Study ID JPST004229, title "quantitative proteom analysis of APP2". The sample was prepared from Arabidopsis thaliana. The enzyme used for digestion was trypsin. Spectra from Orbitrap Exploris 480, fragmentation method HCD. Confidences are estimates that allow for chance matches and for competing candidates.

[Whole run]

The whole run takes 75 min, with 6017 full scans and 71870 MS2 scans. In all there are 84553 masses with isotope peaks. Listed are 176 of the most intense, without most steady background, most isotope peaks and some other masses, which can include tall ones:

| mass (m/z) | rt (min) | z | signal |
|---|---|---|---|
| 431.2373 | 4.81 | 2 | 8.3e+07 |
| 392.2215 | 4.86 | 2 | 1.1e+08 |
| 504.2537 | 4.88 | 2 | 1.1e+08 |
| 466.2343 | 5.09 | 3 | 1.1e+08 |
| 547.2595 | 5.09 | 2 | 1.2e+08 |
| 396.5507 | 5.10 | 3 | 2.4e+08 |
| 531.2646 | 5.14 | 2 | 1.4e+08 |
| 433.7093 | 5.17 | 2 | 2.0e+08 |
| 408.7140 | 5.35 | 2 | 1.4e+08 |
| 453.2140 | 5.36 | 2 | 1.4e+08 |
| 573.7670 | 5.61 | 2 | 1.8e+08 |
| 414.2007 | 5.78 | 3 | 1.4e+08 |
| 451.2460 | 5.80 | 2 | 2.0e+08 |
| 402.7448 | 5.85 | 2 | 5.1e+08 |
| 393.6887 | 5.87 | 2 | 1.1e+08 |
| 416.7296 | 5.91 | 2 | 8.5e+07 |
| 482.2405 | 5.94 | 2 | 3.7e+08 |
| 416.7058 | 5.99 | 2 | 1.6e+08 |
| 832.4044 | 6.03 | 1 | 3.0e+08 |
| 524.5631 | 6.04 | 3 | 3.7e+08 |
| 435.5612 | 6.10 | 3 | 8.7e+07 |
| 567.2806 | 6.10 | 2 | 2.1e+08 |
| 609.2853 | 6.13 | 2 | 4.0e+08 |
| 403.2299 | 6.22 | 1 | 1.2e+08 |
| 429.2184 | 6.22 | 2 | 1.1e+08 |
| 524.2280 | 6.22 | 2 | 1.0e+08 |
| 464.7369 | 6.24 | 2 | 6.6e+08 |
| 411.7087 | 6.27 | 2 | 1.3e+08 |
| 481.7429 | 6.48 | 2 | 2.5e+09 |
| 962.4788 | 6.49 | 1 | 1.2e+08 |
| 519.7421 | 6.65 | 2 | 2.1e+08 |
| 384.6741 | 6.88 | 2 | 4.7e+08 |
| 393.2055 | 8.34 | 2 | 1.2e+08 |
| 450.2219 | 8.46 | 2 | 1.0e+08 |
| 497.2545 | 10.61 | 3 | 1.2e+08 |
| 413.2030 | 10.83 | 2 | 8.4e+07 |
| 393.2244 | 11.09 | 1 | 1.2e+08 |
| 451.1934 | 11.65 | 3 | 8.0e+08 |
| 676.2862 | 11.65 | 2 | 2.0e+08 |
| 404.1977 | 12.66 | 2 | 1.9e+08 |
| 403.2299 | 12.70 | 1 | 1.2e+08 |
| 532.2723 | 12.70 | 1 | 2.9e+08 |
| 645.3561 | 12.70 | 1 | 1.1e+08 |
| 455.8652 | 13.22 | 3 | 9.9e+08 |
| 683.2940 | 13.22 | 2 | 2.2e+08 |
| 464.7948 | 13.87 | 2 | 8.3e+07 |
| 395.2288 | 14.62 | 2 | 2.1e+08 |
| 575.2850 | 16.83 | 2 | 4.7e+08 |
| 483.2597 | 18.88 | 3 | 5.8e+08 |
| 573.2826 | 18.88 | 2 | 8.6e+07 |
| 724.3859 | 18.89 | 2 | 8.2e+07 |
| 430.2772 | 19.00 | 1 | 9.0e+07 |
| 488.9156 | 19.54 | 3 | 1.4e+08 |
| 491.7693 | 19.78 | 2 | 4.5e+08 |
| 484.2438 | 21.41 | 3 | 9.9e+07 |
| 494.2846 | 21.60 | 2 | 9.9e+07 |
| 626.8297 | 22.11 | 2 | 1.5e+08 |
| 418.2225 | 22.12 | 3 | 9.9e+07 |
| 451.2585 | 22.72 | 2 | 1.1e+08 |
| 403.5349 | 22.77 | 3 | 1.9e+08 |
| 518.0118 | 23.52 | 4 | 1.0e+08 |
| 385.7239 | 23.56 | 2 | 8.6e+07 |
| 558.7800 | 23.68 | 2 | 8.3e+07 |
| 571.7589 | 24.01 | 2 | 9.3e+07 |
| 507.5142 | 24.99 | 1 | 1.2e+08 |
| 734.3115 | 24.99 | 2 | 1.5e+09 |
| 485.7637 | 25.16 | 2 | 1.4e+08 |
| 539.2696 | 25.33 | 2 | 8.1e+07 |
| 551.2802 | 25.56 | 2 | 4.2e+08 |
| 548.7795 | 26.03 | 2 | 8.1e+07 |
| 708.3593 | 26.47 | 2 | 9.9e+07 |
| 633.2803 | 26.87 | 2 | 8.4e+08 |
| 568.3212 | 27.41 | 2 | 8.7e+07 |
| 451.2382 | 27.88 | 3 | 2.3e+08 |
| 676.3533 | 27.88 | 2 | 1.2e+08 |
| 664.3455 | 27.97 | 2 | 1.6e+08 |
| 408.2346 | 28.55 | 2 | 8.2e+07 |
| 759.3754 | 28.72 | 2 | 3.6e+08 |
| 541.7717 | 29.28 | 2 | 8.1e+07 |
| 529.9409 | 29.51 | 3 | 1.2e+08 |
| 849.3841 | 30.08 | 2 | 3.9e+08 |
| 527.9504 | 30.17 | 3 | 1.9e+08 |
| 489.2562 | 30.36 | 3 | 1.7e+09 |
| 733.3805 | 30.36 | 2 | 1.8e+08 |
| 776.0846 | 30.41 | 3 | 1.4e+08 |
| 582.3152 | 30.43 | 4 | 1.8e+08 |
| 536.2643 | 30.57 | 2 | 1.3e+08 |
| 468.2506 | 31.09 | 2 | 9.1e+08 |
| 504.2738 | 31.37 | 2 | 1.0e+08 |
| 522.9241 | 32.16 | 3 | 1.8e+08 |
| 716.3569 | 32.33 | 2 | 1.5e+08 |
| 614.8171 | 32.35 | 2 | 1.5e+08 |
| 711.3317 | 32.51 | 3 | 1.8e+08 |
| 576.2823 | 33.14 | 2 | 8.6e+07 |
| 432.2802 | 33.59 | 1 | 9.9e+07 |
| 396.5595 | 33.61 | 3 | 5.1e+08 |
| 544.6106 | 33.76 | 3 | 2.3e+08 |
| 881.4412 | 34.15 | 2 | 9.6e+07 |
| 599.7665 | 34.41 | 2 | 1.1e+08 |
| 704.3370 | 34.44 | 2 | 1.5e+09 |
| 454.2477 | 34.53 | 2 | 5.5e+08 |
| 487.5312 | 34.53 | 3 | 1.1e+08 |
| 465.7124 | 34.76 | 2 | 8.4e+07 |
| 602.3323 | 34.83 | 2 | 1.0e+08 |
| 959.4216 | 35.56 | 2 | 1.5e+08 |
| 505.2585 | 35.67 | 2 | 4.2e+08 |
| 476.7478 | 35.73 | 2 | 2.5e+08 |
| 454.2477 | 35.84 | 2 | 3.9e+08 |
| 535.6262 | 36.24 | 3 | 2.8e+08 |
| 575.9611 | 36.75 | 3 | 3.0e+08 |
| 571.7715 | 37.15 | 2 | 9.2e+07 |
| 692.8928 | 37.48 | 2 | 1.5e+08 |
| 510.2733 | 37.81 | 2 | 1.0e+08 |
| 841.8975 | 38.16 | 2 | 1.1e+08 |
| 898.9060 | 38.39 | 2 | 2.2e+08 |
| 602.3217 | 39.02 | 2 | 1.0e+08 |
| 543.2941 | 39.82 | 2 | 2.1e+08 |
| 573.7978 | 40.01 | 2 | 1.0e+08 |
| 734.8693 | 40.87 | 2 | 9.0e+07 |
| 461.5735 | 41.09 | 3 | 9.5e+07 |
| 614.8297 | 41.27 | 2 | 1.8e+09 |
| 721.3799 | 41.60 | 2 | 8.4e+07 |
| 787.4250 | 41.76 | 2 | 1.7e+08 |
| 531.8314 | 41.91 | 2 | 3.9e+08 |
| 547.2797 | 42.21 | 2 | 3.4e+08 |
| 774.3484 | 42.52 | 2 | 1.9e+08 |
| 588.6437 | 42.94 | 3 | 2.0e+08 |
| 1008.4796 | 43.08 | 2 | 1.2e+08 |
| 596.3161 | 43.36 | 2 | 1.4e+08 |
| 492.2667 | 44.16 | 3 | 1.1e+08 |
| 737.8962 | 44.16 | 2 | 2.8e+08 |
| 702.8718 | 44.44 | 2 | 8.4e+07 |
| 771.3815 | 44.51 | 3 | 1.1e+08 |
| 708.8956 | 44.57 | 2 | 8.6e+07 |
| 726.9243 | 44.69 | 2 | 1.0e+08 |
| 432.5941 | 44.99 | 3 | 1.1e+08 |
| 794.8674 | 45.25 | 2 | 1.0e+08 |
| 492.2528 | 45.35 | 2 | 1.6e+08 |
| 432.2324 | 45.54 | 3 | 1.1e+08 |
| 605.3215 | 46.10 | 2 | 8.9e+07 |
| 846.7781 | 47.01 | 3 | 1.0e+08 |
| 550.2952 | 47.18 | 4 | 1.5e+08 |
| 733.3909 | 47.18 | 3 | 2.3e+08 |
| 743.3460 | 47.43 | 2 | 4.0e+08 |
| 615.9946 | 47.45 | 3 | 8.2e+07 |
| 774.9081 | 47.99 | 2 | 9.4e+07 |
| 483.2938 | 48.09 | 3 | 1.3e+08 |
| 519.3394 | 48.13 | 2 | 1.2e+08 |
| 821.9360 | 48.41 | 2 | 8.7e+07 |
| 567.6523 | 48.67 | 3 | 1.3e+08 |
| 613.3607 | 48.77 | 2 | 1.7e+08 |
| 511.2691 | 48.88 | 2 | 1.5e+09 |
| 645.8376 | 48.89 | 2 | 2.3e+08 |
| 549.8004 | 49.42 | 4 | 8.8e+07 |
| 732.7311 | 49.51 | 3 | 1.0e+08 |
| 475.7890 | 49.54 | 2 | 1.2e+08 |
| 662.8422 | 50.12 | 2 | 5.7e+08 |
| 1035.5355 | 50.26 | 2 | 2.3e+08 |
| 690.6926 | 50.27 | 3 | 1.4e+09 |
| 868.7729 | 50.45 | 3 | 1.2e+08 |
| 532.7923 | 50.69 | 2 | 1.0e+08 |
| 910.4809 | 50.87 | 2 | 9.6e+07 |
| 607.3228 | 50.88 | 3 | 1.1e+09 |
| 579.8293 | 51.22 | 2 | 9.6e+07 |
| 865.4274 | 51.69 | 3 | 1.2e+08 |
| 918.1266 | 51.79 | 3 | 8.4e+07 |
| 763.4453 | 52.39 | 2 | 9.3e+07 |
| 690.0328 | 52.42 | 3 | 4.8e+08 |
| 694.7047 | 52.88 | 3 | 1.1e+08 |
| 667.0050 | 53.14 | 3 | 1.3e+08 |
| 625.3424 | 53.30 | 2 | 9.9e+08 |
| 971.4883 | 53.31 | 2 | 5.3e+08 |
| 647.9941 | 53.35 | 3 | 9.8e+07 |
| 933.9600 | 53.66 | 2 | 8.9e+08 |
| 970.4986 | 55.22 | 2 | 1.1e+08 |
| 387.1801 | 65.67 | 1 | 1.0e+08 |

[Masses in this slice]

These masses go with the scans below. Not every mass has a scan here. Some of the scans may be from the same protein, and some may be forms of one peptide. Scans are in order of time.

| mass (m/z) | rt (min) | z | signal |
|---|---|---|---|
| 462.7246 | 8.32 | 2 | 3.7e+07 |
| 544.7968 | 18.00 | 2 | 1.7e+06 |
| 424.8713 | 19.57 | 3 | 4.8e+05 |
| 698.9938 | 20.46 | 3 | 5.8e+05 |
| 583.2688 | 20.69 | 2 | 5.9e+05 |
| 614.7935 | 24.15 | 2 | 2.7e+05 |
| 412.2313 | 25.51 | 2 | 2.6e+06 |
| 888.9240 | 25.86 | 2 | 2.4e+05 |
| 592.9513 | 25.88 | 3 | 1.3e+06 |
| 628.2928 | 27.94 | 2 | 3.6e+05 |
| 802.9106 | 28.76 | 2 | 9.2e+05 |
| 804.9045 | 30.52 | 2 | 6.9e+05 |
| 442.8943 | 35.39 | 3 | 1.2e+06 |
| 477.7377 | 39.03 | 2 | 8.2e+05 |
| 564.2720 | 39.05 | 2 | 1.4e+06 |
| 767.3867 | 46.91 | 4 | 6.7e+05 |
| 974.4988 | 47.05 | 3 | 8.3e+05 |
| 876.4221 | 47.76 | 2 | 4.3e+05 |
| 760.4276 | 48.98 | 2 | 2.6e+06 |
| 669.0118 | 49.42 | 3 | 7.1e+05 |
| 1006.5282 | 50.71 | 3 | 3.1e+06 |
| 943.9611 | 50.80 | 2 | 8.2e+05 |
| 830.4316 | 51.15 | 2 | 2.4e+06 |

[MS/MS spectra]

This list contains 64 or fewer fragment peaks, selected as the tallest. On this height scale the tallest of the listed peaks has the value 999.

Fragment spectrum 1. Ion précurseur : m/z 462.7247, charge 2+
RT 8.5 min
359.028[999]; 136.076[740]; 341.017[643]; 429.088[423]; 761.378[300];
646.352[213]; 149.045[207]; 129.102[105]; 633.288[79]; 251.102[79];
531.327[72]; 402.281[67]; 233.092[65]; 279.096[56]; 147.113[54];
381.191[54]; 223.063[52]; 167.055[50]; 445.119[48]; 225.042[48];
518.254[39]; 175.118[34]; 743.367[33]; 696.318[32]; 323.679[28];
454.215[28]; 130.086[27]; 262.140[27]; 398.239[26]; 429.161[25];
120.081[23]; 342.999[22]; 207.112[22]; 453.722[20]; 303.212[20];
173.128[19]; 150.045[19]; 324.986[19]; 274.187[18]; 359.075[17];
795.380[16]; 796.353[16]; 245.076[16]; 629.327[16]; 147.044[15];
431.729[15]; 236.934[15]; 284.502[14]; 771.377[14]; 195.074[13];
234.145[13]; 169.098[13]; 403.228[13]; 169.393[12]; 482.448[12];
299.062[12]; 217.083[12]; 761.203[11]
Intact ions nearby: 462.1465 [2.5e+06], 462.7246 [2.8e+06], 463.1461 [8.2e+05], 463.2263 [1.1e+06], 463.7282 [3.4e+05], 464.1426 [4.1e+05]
Possible peptides: none found

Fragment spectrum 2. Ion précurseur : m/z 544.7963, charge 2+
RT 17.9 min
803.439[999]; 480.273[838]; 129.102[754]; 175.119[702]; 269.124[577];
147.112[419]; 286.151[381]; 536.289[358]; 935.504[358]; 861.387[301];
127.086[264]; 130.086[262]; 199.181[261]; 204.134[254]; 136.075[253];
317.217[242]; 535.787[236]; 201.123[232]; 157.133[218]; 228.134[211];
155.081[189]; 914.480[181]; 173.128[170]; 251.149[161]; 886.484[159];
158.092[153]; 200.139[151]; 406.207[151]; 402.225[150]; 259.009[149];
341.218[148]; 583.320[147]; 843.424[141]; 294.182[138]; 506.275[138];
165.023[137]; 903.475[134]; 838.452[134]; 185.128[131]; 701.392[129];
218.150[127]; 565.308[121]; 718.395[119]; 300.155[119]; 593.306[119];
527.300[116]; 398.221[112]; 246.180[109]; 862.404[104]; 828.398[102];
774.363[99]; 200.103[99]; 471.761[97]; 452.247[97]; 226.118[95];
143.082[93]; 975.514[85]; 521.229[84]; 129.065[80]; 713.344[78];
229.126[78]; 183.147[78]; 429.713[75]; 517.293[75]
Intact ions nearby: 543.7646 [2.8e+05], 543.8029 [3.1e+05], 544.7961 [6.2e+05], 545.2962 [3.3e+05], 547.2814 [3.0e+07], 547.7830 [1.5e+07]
Possible peptides:
1. ERPLSPYAR (99%)
From: Protein TIC 62, chloroplastic (TIC62, Q8H0U5)
Ion assignments:
mz,ion
175.119,y(1)
506.275,y(4)
593.306,y(5)
803.439,y(7)
402.225,y(7)(2+)
480.273,y(8)(2+)
286.151,b(2)
583.320,b(5)
843.424,b(7)
914.480,b(8)
158.092,y(1)-17
229.126,y(2)-17
471.761,y(8)-17(2+)
269.124,b(2)-17
565.308,b(5)-18
886.484,a(8)
535.787,p-18(2+)
536.289,p-17(2+)
173.128,int LS-28
201.123,int LS
136.075,imm. Y

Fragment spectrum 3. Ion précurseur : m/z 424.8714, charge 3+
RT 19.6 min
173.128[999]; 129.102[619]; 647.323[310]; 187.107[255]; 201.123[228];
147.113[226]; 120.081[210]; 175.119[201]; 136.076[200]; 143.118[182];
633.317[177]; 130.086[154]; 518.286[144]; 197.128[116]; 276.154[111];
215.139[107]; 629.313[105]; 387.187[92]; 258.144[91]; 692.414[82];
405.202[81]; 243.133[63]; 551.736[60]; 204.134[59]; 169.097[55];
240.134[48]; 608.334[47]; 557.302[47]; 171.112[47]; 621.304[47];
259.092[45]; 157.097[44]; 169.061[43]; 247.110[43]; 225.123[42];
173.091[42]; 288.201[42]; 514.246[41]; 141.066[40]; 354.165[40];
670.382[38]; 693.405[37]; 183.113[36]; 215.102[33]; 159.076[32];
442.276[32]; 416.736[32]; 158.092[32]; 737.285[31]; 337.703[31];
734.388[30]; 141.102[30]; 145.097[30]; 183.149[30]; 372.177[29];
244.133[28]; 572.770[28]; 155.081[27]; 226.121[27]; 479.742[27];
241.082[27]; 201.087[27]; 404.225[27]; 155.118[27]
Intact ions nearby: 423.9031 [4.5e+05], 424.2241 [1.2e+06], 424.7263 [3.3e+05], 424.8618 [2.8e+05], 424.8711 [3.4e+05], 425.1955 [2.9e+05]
Possible peptides:
1. QGESHLDAM(ox)LR (90%)
From: Aminopeptidase M1 (APM1, Q8VZH2)
Ion assignments:
mz,ion
175.119,y(1)
288.201,y(2)
621.304,y(5)
734.388,y(6)
479.742,y(8)(2+)
572.770,y(10)(2+)
442.276,y(4)-64
557.302,y(5)-64
169.061,b(2)-17
158.092,a(2)

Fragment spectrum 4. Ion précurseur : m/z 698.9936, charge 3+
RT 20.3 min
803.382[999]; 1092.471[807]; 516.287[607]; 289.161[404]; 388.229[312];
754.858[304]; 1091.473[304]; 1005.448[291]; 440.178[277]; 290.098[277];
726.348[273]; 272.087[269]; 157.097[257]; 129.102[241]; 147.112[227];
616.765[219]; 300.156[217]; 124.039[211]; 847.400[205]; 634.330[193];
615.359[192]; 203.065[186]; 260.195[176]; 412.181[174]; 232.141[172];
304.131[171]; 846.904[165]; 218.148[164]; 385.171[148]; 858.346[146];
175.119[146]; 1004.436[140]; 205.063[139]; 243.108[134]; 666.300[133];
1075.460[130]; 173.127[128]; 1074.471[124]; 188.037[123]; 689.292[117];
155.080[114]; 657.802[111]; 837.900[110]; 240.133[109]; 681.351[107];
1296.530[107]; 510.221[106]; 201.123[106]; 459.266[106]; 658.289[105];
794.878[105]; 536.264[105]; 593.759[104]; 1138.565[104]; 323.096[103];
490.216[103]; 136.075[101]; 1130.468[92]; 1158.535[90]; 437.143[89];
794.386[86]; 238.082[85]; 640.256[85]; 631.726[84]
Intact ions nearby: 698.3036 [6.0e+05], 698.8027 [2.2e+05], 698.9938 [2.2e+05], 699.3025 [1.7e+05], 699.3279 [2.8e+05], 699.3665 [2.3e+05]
Possible peptides:
1. SDSLSPGPTDSDTDKSSTVAK (90%)
From: Protein TIC 62, chloroplastic (TIC62, Q8H0U5)
Ion assignments:
mz,ion
147.112,y(1)
218.148,y(2)
1138.565,y(11)
726.348,y(14)(2+)
754.858,y(15)(2+)
803.382,y(16)(2+)
846.904,y(17)(2+)
203.065,b(2)
290.098,b(3)
490.216,b(5)
129.102,y(1)-18
201.123,y(2)-17
794.386,y(16)-18(2+)
794.878,y(16)-17(2+)
837.900,y(17)-18(2+)
272.087,b(3)-18
385.171,b(4)-18
847.400,y(17)(2+) M+1

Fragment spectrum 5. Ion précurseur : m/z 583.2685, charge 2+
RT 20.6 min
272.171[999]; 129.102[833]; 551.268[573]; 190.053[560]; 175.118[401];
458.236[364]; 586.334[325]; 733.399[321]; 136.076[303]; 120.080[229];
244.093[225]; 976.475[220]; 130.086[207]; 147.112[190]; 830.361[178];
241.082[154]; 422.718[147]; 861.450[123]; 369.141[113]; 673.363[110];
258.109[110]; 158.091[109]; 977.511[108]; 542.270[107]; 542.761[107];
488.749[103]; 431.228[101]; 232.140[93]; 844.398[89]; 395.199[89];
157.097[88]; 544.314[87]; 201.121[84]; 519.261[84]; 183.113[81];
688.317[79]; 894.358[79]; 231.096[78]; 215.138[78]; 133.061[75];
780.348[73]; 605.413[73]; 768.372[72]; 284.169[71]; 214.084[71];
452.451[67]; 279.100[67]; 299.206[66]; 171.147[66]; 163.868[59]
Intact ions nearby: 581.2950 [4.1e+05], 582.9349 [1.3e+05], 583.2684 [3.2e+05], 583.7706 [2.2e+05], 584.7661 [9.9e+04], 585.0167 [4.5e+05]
Possible peptides:
1. (ac)-M(ox)DQFKGEPR (99%)
From: Aminopeptidase M1 (APM1, Q8VZH2)
Ion assignments:
mz,ion
175.118,y(1)
272.171,y(2)
458.236,y(4)
586.334,y(5)
733.399,y(6)
861.450,y(7)
431.228,y(7)(2+)
976.475,y(8)
488.749,y(8)(2+)
190.053,b(1)
894.358,b(7)
158.091,y(1)-17
422.718,y(7)-17(2+)
241.082,b(2)-64
369.141,b(3)-64
830.361,b(7)-64
551.268,p-64(2+)
244.093,int DQ
120.080,imm. F

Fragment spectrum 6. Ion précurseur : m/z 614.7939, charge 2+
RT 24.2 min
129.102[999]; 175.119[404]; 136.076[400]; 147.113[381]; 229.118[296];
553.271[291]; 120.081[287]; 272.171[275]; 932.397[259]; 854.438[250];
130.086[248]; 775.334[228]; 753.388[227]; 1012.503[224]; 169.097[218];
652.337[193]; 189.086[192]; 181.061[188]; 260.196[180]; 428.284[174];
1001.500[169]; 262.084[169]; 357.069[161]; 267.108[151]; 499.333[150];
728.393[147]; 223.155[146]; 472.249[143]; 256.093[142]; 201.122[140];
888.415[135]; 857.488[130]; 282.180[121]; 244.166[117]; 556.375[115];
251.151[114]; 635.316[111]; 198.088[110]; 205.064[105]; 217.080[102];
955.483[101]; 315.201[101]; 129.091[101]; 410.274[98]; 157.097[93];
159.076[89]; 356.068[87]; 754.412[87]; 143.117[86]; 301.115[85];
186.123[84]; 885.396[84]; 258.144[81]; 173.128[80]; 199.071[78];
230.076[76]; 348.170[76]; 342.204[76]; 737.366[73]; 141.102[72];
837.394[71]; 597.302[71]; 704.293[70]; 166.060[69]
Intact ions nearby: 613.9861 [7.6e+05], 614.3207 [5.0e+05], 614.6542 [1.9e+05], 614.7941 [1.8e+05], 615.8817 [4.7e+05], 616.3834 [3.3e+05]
Possible peptides:
1. DTGTTTVSSGFR (99%)
From: Inositol polyphosphate multikinase alpha (IPK2a, Q9LY23)
Ion assignments:
mz,ion
175.119,y(1)
553.271,y(5)
652.337,y(6)
753.388,y(7)
854.438,y(8)
955.483,y(9)
1012.503,y(10)
217.080,b(2)
635.316,y(6)-17
837.394,y(8)-17
199.071,b(2)-18
256.093,b(3)-18
189.086,a(2)
120.081,imm. F

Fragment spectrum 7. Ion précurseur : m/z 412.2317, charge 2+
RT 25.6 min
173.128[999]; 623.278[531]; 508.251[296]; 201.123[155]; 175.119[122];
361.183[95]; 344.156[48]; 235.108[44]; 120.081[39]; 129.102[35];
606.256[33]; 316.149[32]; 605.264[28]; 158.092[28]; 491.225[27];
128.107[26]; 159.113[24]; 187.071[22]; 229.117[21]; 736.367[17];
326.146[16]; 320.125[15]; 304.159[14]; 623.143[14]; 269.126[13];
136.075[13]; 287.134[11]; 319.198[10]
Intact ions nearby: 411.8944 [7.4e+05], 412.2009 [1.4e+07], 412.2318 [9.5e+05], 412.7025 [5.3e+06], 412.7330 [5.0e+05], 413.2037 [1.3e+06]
Possible peptides: not identified

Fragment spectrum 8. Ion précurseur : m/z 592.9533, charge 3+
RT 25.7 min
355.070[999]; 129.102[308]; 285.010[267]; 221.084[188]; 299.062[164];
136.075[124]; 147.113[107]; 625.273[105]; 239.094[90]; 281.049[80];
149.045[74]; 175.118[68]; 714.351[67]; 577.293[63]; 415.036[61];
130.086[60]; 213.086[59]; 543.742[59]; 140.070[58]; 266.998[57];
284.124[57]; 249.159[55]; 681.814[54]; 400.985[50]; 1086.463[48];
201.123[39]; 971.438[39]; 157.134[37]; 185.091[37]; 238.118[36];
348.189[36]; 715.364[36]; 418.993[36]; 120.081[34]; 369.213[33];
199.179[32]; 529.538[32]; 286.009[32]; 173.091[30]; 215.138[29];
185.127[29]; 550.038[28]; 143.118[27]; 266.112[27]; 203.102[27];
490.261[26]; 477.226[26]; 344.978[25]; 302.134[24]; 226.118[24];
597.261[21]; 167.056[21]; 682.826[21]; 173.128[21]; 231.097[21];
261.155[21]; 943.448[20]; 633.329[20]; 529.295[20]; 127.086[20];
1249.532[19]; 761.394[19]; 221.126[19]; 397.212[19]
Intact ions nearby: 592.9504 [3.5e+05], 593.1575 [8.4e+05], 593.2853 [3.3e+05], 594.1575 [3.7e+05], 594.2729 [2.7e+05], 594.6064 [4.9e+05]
Possible peptides:
1. ETALLYDEQHSAASNK (99%)
From: Aminopeptidase M1 (APM1, Q8VZH2)
Ion assignments:
mz,ion
147.113,y(1)
261.155,y(2)
348.189,y(3)
490.261,y(5)
577.293,y(6)
714.351,y(7)
543.742,y(10)(2+)
1249.532,y(11)
625.273,y(11)(2+)
681.814,y(12)(2+)
231.097,b(2)
302.134,b(3)
129.102,y(1)-18
130.086,y(1)-17
477.226,y(9)-18(2+)
213.086,b(2)-18
284.124,b(3)-18
397.212,b(4)-18
203.102,a(2)
136.075,imm. Y

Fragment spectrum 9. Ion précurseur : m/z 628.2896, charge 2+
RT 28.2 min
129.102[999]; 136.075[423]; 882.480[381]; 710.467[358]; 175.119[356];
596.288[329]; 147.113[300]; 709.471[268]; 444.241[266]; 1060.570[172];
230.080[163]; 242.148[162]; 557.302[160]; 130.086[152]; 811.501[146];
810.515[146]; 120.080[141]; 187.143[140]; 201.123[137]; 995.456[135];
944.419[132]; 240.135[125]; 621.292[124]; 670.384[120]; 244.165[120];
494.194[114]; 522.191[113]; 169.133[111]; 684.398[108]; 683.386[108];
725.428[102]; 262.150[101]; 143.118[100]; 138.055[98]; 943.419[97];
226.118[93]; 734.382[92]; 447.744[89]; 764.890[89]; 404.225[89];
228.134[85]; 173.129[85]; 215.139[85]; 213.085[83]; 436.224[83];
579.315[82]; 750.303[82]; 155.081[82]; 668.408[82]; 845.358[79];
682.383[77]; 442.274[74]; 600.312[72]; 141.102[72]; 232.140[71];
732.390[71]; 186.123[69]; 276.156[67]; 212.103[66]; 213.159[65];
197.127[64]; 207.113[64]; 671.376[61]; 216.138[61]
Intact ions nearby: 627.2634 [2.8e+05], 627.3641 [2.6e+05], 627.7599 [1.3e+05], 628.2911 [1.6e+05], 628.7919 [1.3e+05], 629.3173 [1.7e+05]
Relative to scan 3, the neutral mass is about 17.03 Da lighter. Shared peaks include that scan's y(1), y(5) and y(6).
Possible peptides:
1. (pyro)-QGESHLDAM(ox)LR (90%)
From: Aminopeptidase M1 (APM1, Q8VZH2)
Ion assignments:
mz,ion
175.119,y(1)
621.292,y(5)
734.382,y(6)
436.224,y(7)(2+)
522.191,b(5)
750.303,b(7)
442.274,y(4)-64
557.302,y(5)-64
670.384,y(6)-64
404.225,y(7)-64(2+)
494.194,a(5)
596.288,p-64(2+)

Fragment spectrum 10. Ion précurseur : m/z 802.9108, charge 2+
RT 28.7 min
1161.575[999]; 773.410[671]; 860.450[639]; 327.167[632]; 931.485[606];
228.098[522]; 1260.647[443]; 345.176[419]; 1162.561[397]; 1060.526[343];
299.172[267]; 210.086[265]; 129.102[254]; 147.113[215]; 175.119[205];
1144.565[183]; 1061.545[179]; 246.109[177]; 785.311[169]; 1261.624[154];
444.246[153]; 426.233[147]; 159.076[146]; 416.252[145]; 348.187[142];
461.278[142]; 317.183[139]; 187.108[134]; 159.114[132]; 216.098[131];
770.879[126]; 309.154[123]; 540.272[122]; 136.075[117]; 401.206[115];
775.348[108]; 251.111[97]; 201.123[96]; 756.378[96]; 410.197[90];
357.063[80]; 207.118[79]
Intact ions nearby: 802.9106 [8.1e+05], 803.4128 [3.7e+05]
Possible peptides:
1. ASSVVTEASPTNLNSK (99%)
From: Protein TIC 62, chloroplastic (TIC62, Q8H0U5)
Ion assignments:
mz,ion
147.113,y(1)
348.187,y(3)
461.278,y(4)
773.410,y(7)
860.450,y(8)
931.485,y(9)
1060.526,y(10)
1161.575,y(11)
1260.647,y(12)
159.076,b(2)
246.109,b(3)
345.176,b(4)
444.246,b(5)
129.102,y(1)-18
228.098,b(3)-18
327.167,b(4)-18
426.233,b(5)-18
317.183,a(4)
416.252,a(5)
159.114,int SV-28
187.108,int SV
201.123,int VT
216.098,int TN
401.206,int VTEA

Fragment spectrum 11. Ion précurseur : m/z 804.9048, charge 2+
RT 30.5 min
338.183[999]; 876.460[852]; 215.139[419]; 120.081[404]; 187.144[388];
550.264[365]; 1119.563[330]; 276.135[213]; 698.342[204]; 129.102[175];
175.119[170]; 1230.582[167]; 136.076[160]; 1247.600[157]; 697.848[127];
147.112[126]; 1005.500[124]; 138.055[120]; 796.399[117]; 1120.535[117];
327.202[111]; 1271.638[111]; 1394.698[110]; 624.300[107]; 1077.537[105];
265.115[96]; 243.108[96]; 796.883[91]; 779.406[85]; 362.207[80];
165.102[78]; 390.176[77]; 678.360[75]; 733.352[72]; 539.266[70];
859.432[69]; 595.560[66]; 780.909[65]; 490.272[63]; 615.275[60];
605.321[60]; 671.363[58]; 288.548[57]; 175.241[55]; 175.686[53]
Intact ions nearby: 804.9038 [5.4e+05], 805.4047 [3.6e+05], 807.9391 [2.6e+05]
Possible peptides:
1. TLFQNEPTKPDYR (99%)
From: Glutathione reductase, chloroplastic (EMB2360, P42770)
Ion assignments:
mz,ion
175.119,y(1)
338.183,y(2)
550.264,y(4)
678.360,y(5)
779.406,y(6)
876.460,y(7)
1005.500,y(8)
1119.563,y(9)
1247.600,y(10)
624.300,y(10)(2+)
697.848,y(11)(2+)
215.139,b(2)
362.207,b(3)
490.272,b(4)
733.352,b(6)
1271.638,b(11)
859.432,y(7)-17
1230.582,y(10)-17
187.144,a(2)
796.399,p-17(2+)
243.108,int QN
276.135,int FQ
327.202,int PTK
390.176,int FQN
120.081,imm. F
136.076,imm. Y

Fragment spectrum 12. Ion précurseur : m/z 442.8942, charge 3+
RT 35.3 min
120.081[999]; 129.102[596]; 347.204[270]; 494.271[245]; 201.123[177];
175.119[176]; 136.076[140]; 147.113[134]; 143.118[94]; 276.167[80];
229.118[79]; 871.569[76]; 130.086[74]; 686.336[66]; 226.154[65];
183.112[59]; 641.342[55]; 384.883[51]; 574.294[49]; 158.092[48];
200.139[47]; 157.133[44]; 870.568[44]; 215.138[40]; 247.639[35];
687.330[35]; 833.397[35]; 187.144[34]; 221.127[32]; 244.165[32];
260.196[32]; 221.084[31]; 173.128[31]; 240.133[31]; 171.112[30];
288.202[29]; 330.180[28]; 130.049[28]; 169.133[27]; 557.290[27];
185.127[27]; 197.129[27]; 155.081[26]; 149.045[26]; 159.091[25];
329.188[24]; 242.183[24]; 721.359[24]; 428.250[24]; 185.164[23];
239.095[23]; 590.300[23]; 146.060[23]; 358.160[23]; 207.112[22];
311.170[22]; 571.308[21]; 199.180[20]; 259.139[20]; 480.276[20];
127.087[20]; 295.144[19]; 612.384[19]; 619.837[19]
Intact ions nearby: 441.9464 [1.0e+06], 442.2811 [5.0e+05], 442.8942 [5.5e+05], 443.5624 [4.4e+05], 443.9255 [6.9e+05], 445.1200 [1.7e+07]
Possible peptides:
1. AKEVEEFFATR (99%)
From: Aminopeptidase M1 (APM1, Q8VZH2)
Ion assignments:
mz,ion
175.119,y(1)
276.167,y(2)
347.204,y(3)
494.271,y(4)
247.639,y(4)(2+)
641.342,y(5)
200.139,b(2)
428.250,b(4)
557.290,b(5)
686.336,b(6)
833.397,b(7)
158.092,y(1)-17
259.139,y(2)-17
330.180,y(3)-17
183.112,b(2)-17
311.170,b(3)-18
201.123,int EV-28
229.118,int EV
295.144,int FF
358.160,int EVE
120.081,imm. F

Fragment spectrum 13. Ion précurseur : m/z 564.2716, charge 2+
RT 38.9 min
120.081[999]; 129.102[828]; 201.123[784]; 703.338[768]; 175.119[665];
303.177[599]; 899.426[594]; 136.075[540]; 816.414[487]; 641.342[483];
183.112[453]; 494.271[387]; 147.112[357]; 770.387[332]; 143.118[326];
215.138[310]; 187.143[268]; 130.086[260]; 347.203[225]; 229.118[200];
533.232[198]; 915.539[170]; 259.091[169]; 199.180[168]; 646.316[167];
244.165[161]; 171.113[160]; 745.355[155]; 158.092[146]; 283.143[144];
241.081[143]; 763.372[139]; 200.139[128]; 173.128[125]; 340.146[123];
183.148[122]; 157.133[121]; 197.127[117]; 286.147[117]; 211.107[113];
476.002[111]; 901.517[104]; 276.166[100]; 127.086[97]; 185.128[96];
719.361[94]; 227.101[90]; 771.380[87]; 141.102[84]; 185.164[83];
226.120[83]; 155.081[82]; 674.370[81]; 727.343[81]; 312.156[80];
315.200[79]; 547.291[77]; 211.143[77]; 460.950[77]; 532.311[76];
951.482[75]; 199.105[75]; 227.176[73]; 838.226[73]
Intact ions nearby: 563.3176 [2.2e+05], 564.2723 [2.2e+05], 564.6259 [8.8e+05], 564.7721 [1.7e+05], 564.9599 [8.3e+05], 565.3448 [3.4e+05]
Relative to scan 12, the neutral mass is about 199.13 Da lighter. Recurring here: that scan's y(1), y(2), y(3), y(4) and y(5). Shifted by that mass: scan 12's b(4) to 229.118 (b(2) here).
Possible peptides:
1. EVEEFFATR (99%)
From: Aminopeptidase M1 (APM1, Q8VZH2)
Ion assignments:
mz,ion
175.119,y(1)
276.166,y(2)
347.203,y(3)
494.271,y(4)
641.342,y(5)
770.387,y(6)
899.426,y(7)
229.118,b(2)
158.092,y(1)-17
211.107,b(2)-18
340.146,b(3)-18
201.123,a(2)
120.081,imm. F

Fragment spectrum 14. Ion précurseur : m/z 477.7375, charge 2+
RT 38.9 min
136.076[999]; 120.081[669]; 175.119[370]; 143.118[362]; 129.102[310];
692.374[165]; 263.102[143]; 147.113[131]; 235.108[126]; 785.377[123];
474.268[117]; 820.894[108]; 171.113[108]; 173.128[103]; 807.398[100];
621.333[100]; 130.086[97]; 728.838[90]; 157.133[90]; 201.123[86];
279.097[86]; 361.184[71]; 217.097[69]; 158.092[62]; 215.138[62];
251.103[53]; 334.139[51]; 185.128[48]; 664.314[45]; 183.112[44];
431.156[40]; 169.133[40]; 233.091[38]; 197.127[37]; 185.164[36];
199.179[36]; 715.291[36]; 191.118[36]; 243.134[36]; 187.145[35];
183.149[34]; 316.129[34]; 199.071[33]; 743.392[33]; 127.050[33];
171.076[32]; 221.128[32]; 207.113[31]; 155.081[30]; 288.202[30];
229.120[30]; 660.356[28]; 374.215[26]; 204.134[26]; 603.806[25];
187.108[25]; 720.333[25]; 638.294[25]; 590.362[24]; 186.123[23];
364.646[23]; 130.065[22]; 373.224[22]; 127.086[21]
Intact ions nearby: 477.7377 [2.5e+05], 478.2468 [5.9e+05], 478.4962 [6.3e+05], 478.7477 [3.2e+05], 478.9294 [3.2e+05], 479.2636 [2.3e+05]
Possible peptides:
1. FDAFLADR (99%)
From: Aminopeptidase M1 (APM1, Q8VZH2)
Ion assignments:
mz,ion
175.119,y(1)
361.184,y(3)
474.268,y(4)
621.333,y(5)
692.374,y(6)
807.398,y(7)
263.102,b(2)
334.139,b(3)
158.092,y(1)-17
316.129,b(3)-18
235.108,a(2)
120.081,imm. F

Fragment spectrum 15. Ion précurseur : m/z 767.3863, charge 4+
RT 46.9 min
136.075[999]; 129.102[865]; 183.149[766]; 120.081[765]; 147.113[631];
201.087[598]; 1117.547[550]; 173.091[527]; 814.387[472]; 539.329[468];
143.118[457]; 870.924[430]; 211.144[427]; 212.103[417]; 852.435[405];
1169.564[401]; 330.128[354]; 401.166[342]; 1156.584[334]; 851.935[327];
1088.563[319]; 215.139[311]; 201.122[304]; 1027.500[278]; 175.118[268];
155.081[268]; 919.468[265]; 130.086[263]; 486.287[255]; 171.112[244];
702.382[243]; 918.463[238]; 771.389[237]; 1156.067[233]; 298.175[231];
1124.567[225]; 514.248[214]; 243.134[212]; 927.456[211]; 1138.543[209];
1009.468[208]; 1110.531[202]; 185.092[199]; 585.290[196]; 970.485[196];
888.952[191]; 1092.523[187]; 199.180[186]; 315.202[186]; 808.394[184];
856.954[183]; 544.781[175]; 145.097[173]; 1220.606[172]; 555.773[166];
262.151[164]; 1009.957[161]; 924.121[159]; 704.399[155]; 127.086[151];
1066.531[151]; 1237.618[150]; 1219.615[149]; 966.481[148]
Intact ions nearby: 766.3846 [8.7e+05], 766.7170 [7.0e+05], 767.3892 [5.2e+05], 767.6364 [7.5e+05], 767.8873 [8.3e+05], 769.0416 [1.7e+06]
Possible peptides:
1. AEEALIESGLNYAIVRPGGM(ox)ERPTDAYK (90%)
From: Protein TIC 62, chloroplastic (TIC62, Q8H0U5)
Ion assignments:
mz,ion
147.113,y(1)
888.952,y(16)(2+)
970.485,y(17)(2+)
1027.500,y(18)(2+)
1156.067,y(21)(2+)
1220.606,y(22)(2+)
201.087,b(2)
330.128,b(3)
401.166,b(4)
514.248,b(5)
129.102,y(1)-18
130.086,y(1)-17
1110.531,b(11)-17
856.954,b(16)-17(2+)
173.091,a(2)
212.103,int PGG
136.075,imm. Y

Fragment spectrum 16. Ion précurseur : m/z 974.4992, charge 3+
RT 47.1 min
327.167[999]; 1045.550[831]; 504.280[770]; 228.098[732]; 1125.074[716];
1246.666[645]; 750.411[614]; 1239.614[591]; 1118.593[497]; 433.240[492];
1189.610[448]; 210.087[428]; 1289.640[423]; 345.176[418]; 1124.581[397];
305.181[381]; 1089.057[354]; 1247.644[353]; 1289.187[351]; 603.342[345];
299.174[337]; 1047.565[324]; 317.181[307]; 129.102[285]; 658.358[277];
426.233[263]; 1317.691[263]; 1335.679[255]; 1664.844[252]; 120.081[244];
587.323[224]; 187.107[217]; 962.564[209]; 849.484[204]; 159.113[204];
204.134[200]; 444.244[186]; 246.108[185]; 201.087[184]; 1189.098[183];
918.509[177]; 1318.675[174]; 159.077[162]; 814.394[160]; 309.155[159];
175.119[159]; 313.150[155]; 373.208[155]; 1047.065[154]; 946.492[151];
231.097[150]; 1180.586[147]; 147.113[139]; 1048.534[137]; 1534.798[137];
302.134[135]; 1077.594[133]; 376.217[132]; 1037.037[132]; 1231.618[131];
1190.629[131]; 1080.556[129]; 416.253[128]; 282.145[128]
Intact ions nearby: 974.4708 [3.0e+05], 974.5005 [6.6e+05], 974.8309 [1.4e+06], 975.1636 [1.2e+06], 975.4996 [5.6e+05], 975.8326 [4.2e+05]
Compared with scan 10, the neutral mass is about 1316.67 Da heavier. The peaks in common include scan 10's b(2), b(3), b(4), b(5) and y(1). Moved by the same mass: that scan's y(3) to 1664.844 (y(16) here).
Possible peptides:
1. ASSVVTEASPTNLNSKEEDLVFVAGATGK (99%)
From: Protein TIC 62, chloroplastic (TIC62, Q8H0U5)
Ion assignments:
mz,ion
147.113,y(1)
204.134,y(2)
305.181,y(3)
376.217,y(4)
433.240,y(5)
504.280,y(6)
603.342,y(7)
750.411,y(8)
849.484,y(9)
962.564,y(10)
1077.594,y(11)
1335.679,y(13)
1664.844,y(16)
946.492,y(18)(2+)
1045.550,y(20)(2+)
1089.057,y(21)(2+)
1124.581,y(22)(2+)
1189.098,y(23)(2+)
1239.614,y(24)(2+)
159.077,b(2)
246.108,b(3)
345.176,b(4)
444.244,b(5)
129.102,y(1)-18
187.107,y(2)-17
1189.610,y(12)-17
1037.037,y(20)-17(2+)
1180.586,y(23)-17(2+)
228.098,b(3)-18
327.167,b(4)-18
426.233,b(5)-18
814.394,b(9)-18
317.181,a(4)
416.253,a(5)
201.087,int EA
231.097,int TE
302.134,int TEA
313.150,int PTN
373.208,int SSVV
120.081,imm. F
1125.074,y(22)(2+) M+1

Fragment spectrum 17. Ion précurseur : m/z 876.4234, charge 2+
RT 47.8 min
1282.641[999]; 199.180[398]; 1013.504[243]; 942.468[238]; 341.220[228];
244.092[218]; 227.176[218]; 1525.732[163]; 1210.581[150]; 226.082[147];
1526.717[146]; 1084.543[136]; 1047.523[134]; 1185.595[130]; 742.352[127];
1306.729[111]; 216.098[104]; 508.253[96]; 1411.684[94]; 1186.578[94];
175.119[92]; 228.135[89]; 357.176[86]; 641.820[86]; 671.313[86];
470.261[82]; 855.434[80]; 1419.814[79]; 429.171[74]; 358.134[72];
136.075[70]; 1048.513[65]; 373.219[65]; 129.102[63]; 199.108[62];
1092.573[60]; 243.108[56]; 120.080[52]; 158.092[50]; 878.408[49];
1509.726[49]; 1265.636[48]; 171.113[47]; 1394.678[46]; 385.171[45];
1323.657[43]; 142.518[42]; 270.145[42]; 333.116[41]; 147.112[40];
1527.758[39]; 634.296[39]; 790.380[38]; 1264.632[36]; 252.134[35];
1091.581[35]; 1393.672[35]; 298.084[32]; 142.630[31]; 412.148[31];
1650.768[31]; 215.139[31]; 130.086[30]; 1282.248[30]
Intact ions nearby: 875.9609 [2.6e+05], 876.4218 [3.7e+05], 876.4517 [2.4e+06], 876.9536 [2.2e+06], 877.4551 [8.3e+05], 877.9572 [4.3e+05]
Possible peptides:
1. NQDALYGLSGVSWEGR (99%)
From: Aminopeptidase M1 (APM1, Q8VZH2)
Ion assignments:
mz,ion
175.119,y(1)
634.296,y(5)
790.380,y(7)
1047.523,y(10)
1210.581,y(11)
1323.657,y(12)
1509.726,y(14)
243.108,b(2)
358.134,b(3)
429.171,b(4)
158.092,y(1)-17
226.082,b(2)-17
412.148,b(4)-17
136.075,imm. Y

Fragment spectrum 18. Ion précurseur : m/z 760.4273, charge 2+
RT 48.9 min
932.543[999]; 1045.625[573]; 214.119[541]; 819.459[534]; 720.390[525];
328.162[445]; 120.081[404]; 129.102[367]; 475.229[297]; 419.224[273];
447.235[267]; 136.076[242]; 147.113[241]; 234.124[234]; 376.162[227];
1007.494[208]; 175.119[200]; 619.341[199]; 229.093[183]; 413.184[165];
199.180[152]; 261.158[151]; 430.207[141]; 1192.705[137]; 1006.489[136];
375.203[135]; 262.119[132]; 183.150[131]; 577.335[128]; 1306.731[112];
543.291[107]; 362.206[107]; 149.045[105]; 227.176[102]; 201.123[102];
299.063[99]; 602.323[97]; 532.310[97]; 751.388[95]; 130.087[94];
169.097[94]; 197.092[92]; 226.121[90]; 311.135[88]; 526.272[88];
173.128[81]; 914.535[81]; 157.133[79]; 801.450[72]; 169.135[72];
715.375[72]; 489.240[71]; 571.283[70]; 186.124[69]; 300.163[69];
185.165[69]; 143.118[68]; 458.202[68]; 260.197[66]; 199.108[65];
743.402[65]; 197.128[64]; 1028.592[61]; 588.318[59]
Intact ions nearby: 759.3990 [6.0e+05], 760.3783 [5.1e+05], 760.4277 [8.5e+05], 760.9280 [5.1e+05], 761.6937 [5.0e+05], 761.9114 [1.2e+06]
Possible peptides:
1. VNNFILVTSLGTNK (99%)
From: Protein TIC 62, chloroplastic (TIC62, Q8H0U5)
Ion assignments:
mz,ion
147.113,y(1)
261.158,y(2)
362.206,y(3)
419.224,y(4)
532.310,y(5)
619.341,y(6)
720.390,y(7)
819.459,y(8)
932.543,y(9)
1045.625,y(10)
1192.705,y(11)
1306.731,y(12)
214.119,b(2)
328.162,b(3)
475.229,b(4)
588.318,b(5)
129.102,y(1)-18
130.087,y(1)-17
602.323,y(6)-17
801.450,y(8)-18
914.535,y(9)-18
1028.592,y(10)-17
197.092,b(2)-17
311.135,b(3)-17
458.202,b(4)-17
571.283,b(5)-17
186.124,a(2)
300.163,a(3)
447.235,a(4)
173.128,int VT-28
199.180,int IL-28
201.123,int VT
227.176,int IL
229.093,int NN
234.124,int NF-28
262.119,int NF
375.203,int NFI
376.162,int NNF
120.081,imm. F

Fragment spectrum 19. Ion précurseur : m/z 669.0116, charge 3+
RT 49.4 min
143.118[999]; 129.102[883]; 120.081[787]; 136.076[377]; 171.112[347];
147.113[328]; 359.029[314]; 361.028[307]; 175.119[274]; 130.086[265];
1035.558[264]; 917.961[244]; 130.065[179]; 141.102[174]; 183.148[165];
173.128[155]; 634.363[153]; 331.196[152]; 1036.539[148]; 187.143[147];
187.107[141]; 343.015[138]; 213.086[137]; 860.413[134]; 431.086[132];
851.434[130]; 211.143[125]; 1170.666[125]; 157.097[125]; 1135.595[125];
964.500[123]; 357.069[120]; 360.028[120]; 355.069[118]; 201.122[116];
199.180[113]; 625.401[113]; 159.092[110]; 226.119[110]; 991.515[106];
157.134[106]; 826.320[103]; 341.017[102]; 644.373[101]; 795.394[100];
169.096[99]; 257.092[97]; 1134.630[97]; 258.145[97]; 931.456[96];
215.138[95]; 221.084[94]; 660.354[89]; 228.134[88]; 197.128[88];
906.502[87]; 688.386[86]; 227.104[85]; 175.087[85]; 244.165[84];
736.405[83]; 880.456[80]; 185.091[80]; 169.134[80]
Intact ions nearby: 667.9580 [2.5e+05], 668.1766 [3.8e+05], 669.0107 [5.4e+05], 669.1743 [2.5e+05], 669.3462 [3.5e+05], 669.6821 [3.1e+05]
Possible peptides:
1. AVGGTDELQVAIDKFEGQK (99%)
From: Cytochrome oxidase assembly protein (At2g43780, A0A1P8AZ61)
Ion assignments:
mz,ion
147.113,y(1)
736.405,y(6)
851.434,y(7)
964.500,y(8)
1035.558,y(9)
1134.630,y(10)
688.386,y(12)(2+)
917.961,y(17)(2+)
171.112,b(2)
228.134,b(3)
129.102,y(1)-18
130.086,y(1)-17
258.145,y(2)-17
880.456,y(16)-18(2+)
143.118,a(2)
120.081,imm. F

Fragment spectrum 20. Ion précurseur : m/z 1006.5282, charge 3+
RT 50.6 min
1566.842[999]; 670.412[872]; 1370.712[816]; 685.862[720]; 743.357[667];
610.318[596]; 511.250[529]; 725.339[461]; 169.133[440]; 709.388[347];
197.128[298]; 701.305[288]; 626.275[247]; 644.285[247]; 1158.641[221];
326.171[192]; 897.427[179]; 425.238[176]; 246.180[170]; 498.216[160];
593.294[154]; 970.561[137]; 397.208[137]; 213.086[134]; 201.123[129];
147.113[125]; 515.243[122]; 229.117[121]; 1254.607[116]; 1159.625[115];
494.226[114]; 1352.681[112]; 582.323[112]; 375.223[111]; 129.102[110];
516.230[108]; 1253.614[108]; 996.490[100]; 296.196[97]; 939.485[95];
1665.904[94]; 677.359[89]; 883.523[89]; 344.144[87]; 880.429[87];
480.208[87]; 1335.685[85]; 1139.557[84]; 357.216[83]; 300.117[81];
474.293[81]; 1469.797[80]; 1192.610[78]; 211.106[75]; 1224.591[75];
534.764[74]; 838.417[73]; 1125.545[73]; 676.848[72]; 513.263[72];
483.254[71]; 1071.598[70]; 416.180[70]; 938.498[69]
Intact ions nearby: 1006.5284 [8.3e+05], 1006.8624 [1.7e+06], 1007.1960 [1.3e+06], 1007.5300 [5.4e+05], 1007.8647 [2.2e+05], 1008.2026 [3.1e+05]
Possible peptides:
1. EVDATQVPVEANVVPVPDSTSNVPVVEVK (99%)
From: Protein TIC 62, chloroplastic (TIC62, Q8H0U5)
Ion assignments:
mz,ion
147.113,y(1)
246.180,y(2)
375.223,y(3)
474.293,y(4)
670.412,y(6)
883.523,y(8)
970.561,y(9)
1071.598,y(10)
1158.641,y(11)
1370.712,y(13)
685.862,y(13)(2+)
1469.797,y(14)
1566.842,y(15)
1665.904,y(16)
229.117,b(2)
344.144,b(3)
516.230,b(5)
644.285,b(6)
743.357,b(7)
939.485,b(9)
1139.557,b(11)
1253.614,b(12)
1352.681,b(13)
129.102,y(1)-18
357.216,y(3)-18
676.848,y(13)-18(2+)
677.359,y(13)-17(2+)
211.106,b(2)-18
498.216,b(5)-18
626.275,b(6)-18
725.339,b(7)-18
201.123,a(2)
169.133,int VP-28
197.128,int VP
213.086,int PD
296.196,int VPV
300.117,int PDS
326.171,int PVE
397.208,int PVEA
416.180,int DATQ
425.238,int VPVE
511.250,int PVEAN
610.318,int PVEANV
1254.607,b(12) M+1

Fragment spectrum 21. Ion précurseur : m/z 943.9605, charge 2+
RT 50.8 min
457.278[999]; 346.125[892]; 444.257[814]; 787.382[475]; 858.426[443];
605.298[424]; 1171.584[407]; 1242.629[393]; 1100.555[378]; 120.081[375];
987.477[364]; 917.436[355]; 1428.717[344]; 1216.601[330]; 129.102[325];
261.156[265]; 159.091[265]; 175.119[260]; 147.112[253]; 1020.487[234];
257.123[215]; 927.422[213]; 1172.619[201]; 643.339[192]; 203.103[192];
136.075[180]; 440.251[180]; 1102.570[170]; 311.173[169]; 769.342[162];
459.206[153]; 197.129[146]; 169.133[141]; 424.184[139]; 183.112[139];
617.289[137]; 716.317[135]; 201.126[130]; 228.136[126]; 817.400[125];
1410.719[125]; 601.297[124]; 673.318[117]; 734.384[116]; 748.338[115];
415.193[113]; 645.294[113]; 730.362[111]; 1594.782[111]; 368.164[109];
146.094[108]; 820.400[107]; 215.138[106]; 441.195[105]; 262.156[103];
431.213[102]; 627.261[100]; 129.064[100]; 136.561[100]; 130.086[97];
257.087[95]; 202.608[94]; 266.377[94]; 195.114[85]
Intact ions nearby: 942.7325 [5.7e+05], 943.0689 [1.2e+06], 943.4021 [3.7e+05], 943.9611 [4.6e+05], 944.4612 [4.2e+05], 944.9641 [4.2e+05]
Possible peptides:
1. TEDLWAALEAGSGEPVNK (99%)
From: Aminopeptidase M1 (APM1, Q8VZH2)
Ion assignments:
mz,ion
147.112,y(1)
261.156,y(2)
457.278,y(4)
643.339,y(6)
730.362,y(7)
787.382,y(8)
858.426,y(9)
987.477,y(10)
1100.555,y(11)
1171.584,y(12)
1242.629,y(13)
1428.717,y(14)
346.125,b(3)
459.206,b(4)
645.294,b(5)
716.317,b(6)
129.102,y(1)-18
130.086,y(1)-17
440.251,y(4)-17
1410.719,y(14)-18
820.400,y(16)-17(2+)
441.195,b(4)-18
769.342,b(7)-18
203.103,a(2)
431.213,a(4)
617.289,a(5)
129.064,int AG
169.133,int PV-28
197.129,int PV
311.173,int PVN
415.193,int DLW
159.091,imm. W

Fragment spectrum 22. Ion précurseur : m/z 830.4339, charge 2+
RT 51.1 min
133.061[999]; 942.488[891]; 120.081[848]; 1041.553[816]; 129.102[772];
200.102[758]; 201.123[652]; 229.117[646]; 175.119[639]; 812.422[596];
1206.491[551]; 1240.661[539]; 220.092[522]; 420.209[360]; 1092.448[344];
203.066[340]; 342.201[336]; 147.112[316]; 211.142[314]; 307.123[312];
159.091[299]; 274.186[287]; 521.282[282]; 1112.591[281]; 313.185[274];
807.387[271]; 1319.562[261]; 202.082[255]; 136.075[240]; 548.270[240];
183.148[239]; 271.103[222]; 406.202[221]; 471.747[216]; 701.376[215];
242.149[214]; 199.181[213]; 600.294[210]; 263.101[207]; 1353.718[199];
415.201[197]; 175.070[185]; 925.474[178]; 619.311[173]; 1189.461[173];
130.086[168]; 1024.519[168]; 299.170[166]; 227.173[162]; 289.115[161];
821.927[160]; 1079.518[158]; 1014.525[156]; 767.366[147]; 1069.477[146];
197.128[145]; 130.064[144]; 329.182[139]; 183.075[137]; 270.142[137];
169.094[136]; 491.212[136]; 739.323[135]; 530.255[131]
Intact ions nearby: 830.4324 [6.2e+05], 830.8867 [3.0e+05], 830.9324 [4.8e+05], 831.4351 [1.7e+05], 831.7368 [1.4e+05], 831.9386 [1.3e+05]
Possible peptides:
1. KEDNLTQLVAQLSSN (99%)
From: Aminopeptidase M1 (APM1, Q8VZH2)
Ion assignments:
mz,ion
133.061,y(1)
220.092,y(2)
307.123,y(3)
420.209,y(4)
548.270,y(5)
619.311,y(6)
600.294,b(5)
415.201,b(7)(2+)
942.488,b(8)
471.747,b(8)(2+)
1041.553,b(9)
521.282,b(9)(2+)
1112.591,b(10)
1240.661,b(11)
1353.718,b(12)
202.082,y(2)-18
203.066,y(2)-17
289.115,y(3)-18
530.255,y(5)-18
406.202,b(7)-18(2+)
925.474,b(8)-17
1024.519,b(9)-17
821.927,p-17(2+)
299.170,int VAQ
313.185,int AQL
329.182,int NLT

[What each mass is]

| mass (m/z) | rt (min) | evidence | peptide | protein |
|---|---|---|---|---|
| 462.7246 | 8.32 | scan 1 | not assigned | - |
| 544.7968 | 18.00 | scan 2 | ERPLSPYAR | TIC62 |
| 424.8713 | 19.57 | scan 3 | QGESHLDAM(ox)LR | APM1 |
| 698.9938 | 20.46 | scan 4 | SDSLSPGPTDSDTDKSSTVAK | TIC62 |
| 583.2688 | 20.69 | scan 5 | (ac)-M(ox)DQFKGEPR | APM1 |
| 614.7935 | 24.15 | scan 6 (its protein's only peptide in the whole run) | DTGTTTVSSGFR | IPK2a (rests on one peptide) |
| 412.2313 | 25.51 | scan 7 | not assigned | - |
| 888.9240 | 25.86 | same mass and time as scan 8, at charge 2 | ETALLYDEQHSAASNK | APM1 |
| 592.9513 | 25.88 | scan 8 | ETALLYDEQHSAASNK | APM1 |
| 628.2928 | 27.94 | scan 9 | (pyro)-QGESHLDAM(ox)LR | APM1 |
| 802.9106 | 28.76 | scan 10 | ASSVVTEASPTNLNSK | TIC62 |
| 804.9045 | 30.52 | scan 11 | TLFQNEPTKPDYR | EMB2360 |
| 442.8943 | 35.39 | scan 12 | AKEVEEFFATR | APM1 |
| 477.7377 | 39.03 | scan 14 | FDAFLADR | APM1 |
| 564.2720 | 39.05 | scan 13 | EVEEFFATR | APM1 |
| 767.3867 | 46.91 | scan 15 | AEEALIESGLNYAIVRPGGM(ox)ERPTDAYK | TIC62 |
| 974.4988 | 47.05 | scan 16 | ASSVVTEASPTNLNSKEEDLVFVAGATGK | TIC62 |
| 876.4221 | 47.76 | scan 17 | NQDALYGLSGVSWEGR | APM1 |
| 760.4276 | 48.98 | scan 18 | VNNFILVTSLGTNK | TIC62 |
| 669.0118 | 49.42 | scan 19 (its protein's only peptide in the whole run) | AVGGTDELQVAIDKFEGQK | Cytochrome oxidase assembly protein (A0A1P8AZ61) (rests on one peptide) |
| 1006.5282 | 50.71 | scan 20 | EVDATQVPVEANVVPVPDSTSNVPVVEVK | TIC62 |
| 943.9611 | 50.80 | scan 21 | TEDLWAALEAGSGEPVNK | APM1 |
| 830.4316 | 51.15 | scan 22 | KEDNLTQLVAQLSSN | APM1 |

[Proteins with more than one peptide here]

- Scans 2, 4, 10, 15, 16, 18 and 20: 7 peptides of Protein TIC 62, chloroplastic (TIC62, Q8H0U5). These scans cover residues 64-92, 203-216, 237-264, 407-435, 442-450 and 470-490 of its 641 residues.
- Scans 3, 5, 8, 9, 12, 13, 14, 17, 21 and 22: 9 peptides of Aminopeptidase M1 (APM1, Q8VZH2). These scans cover residues 1-9, 283-298, 429-446, 656-666, 689-696, 771-786, 827-837 and 865-879 of its 879 residues.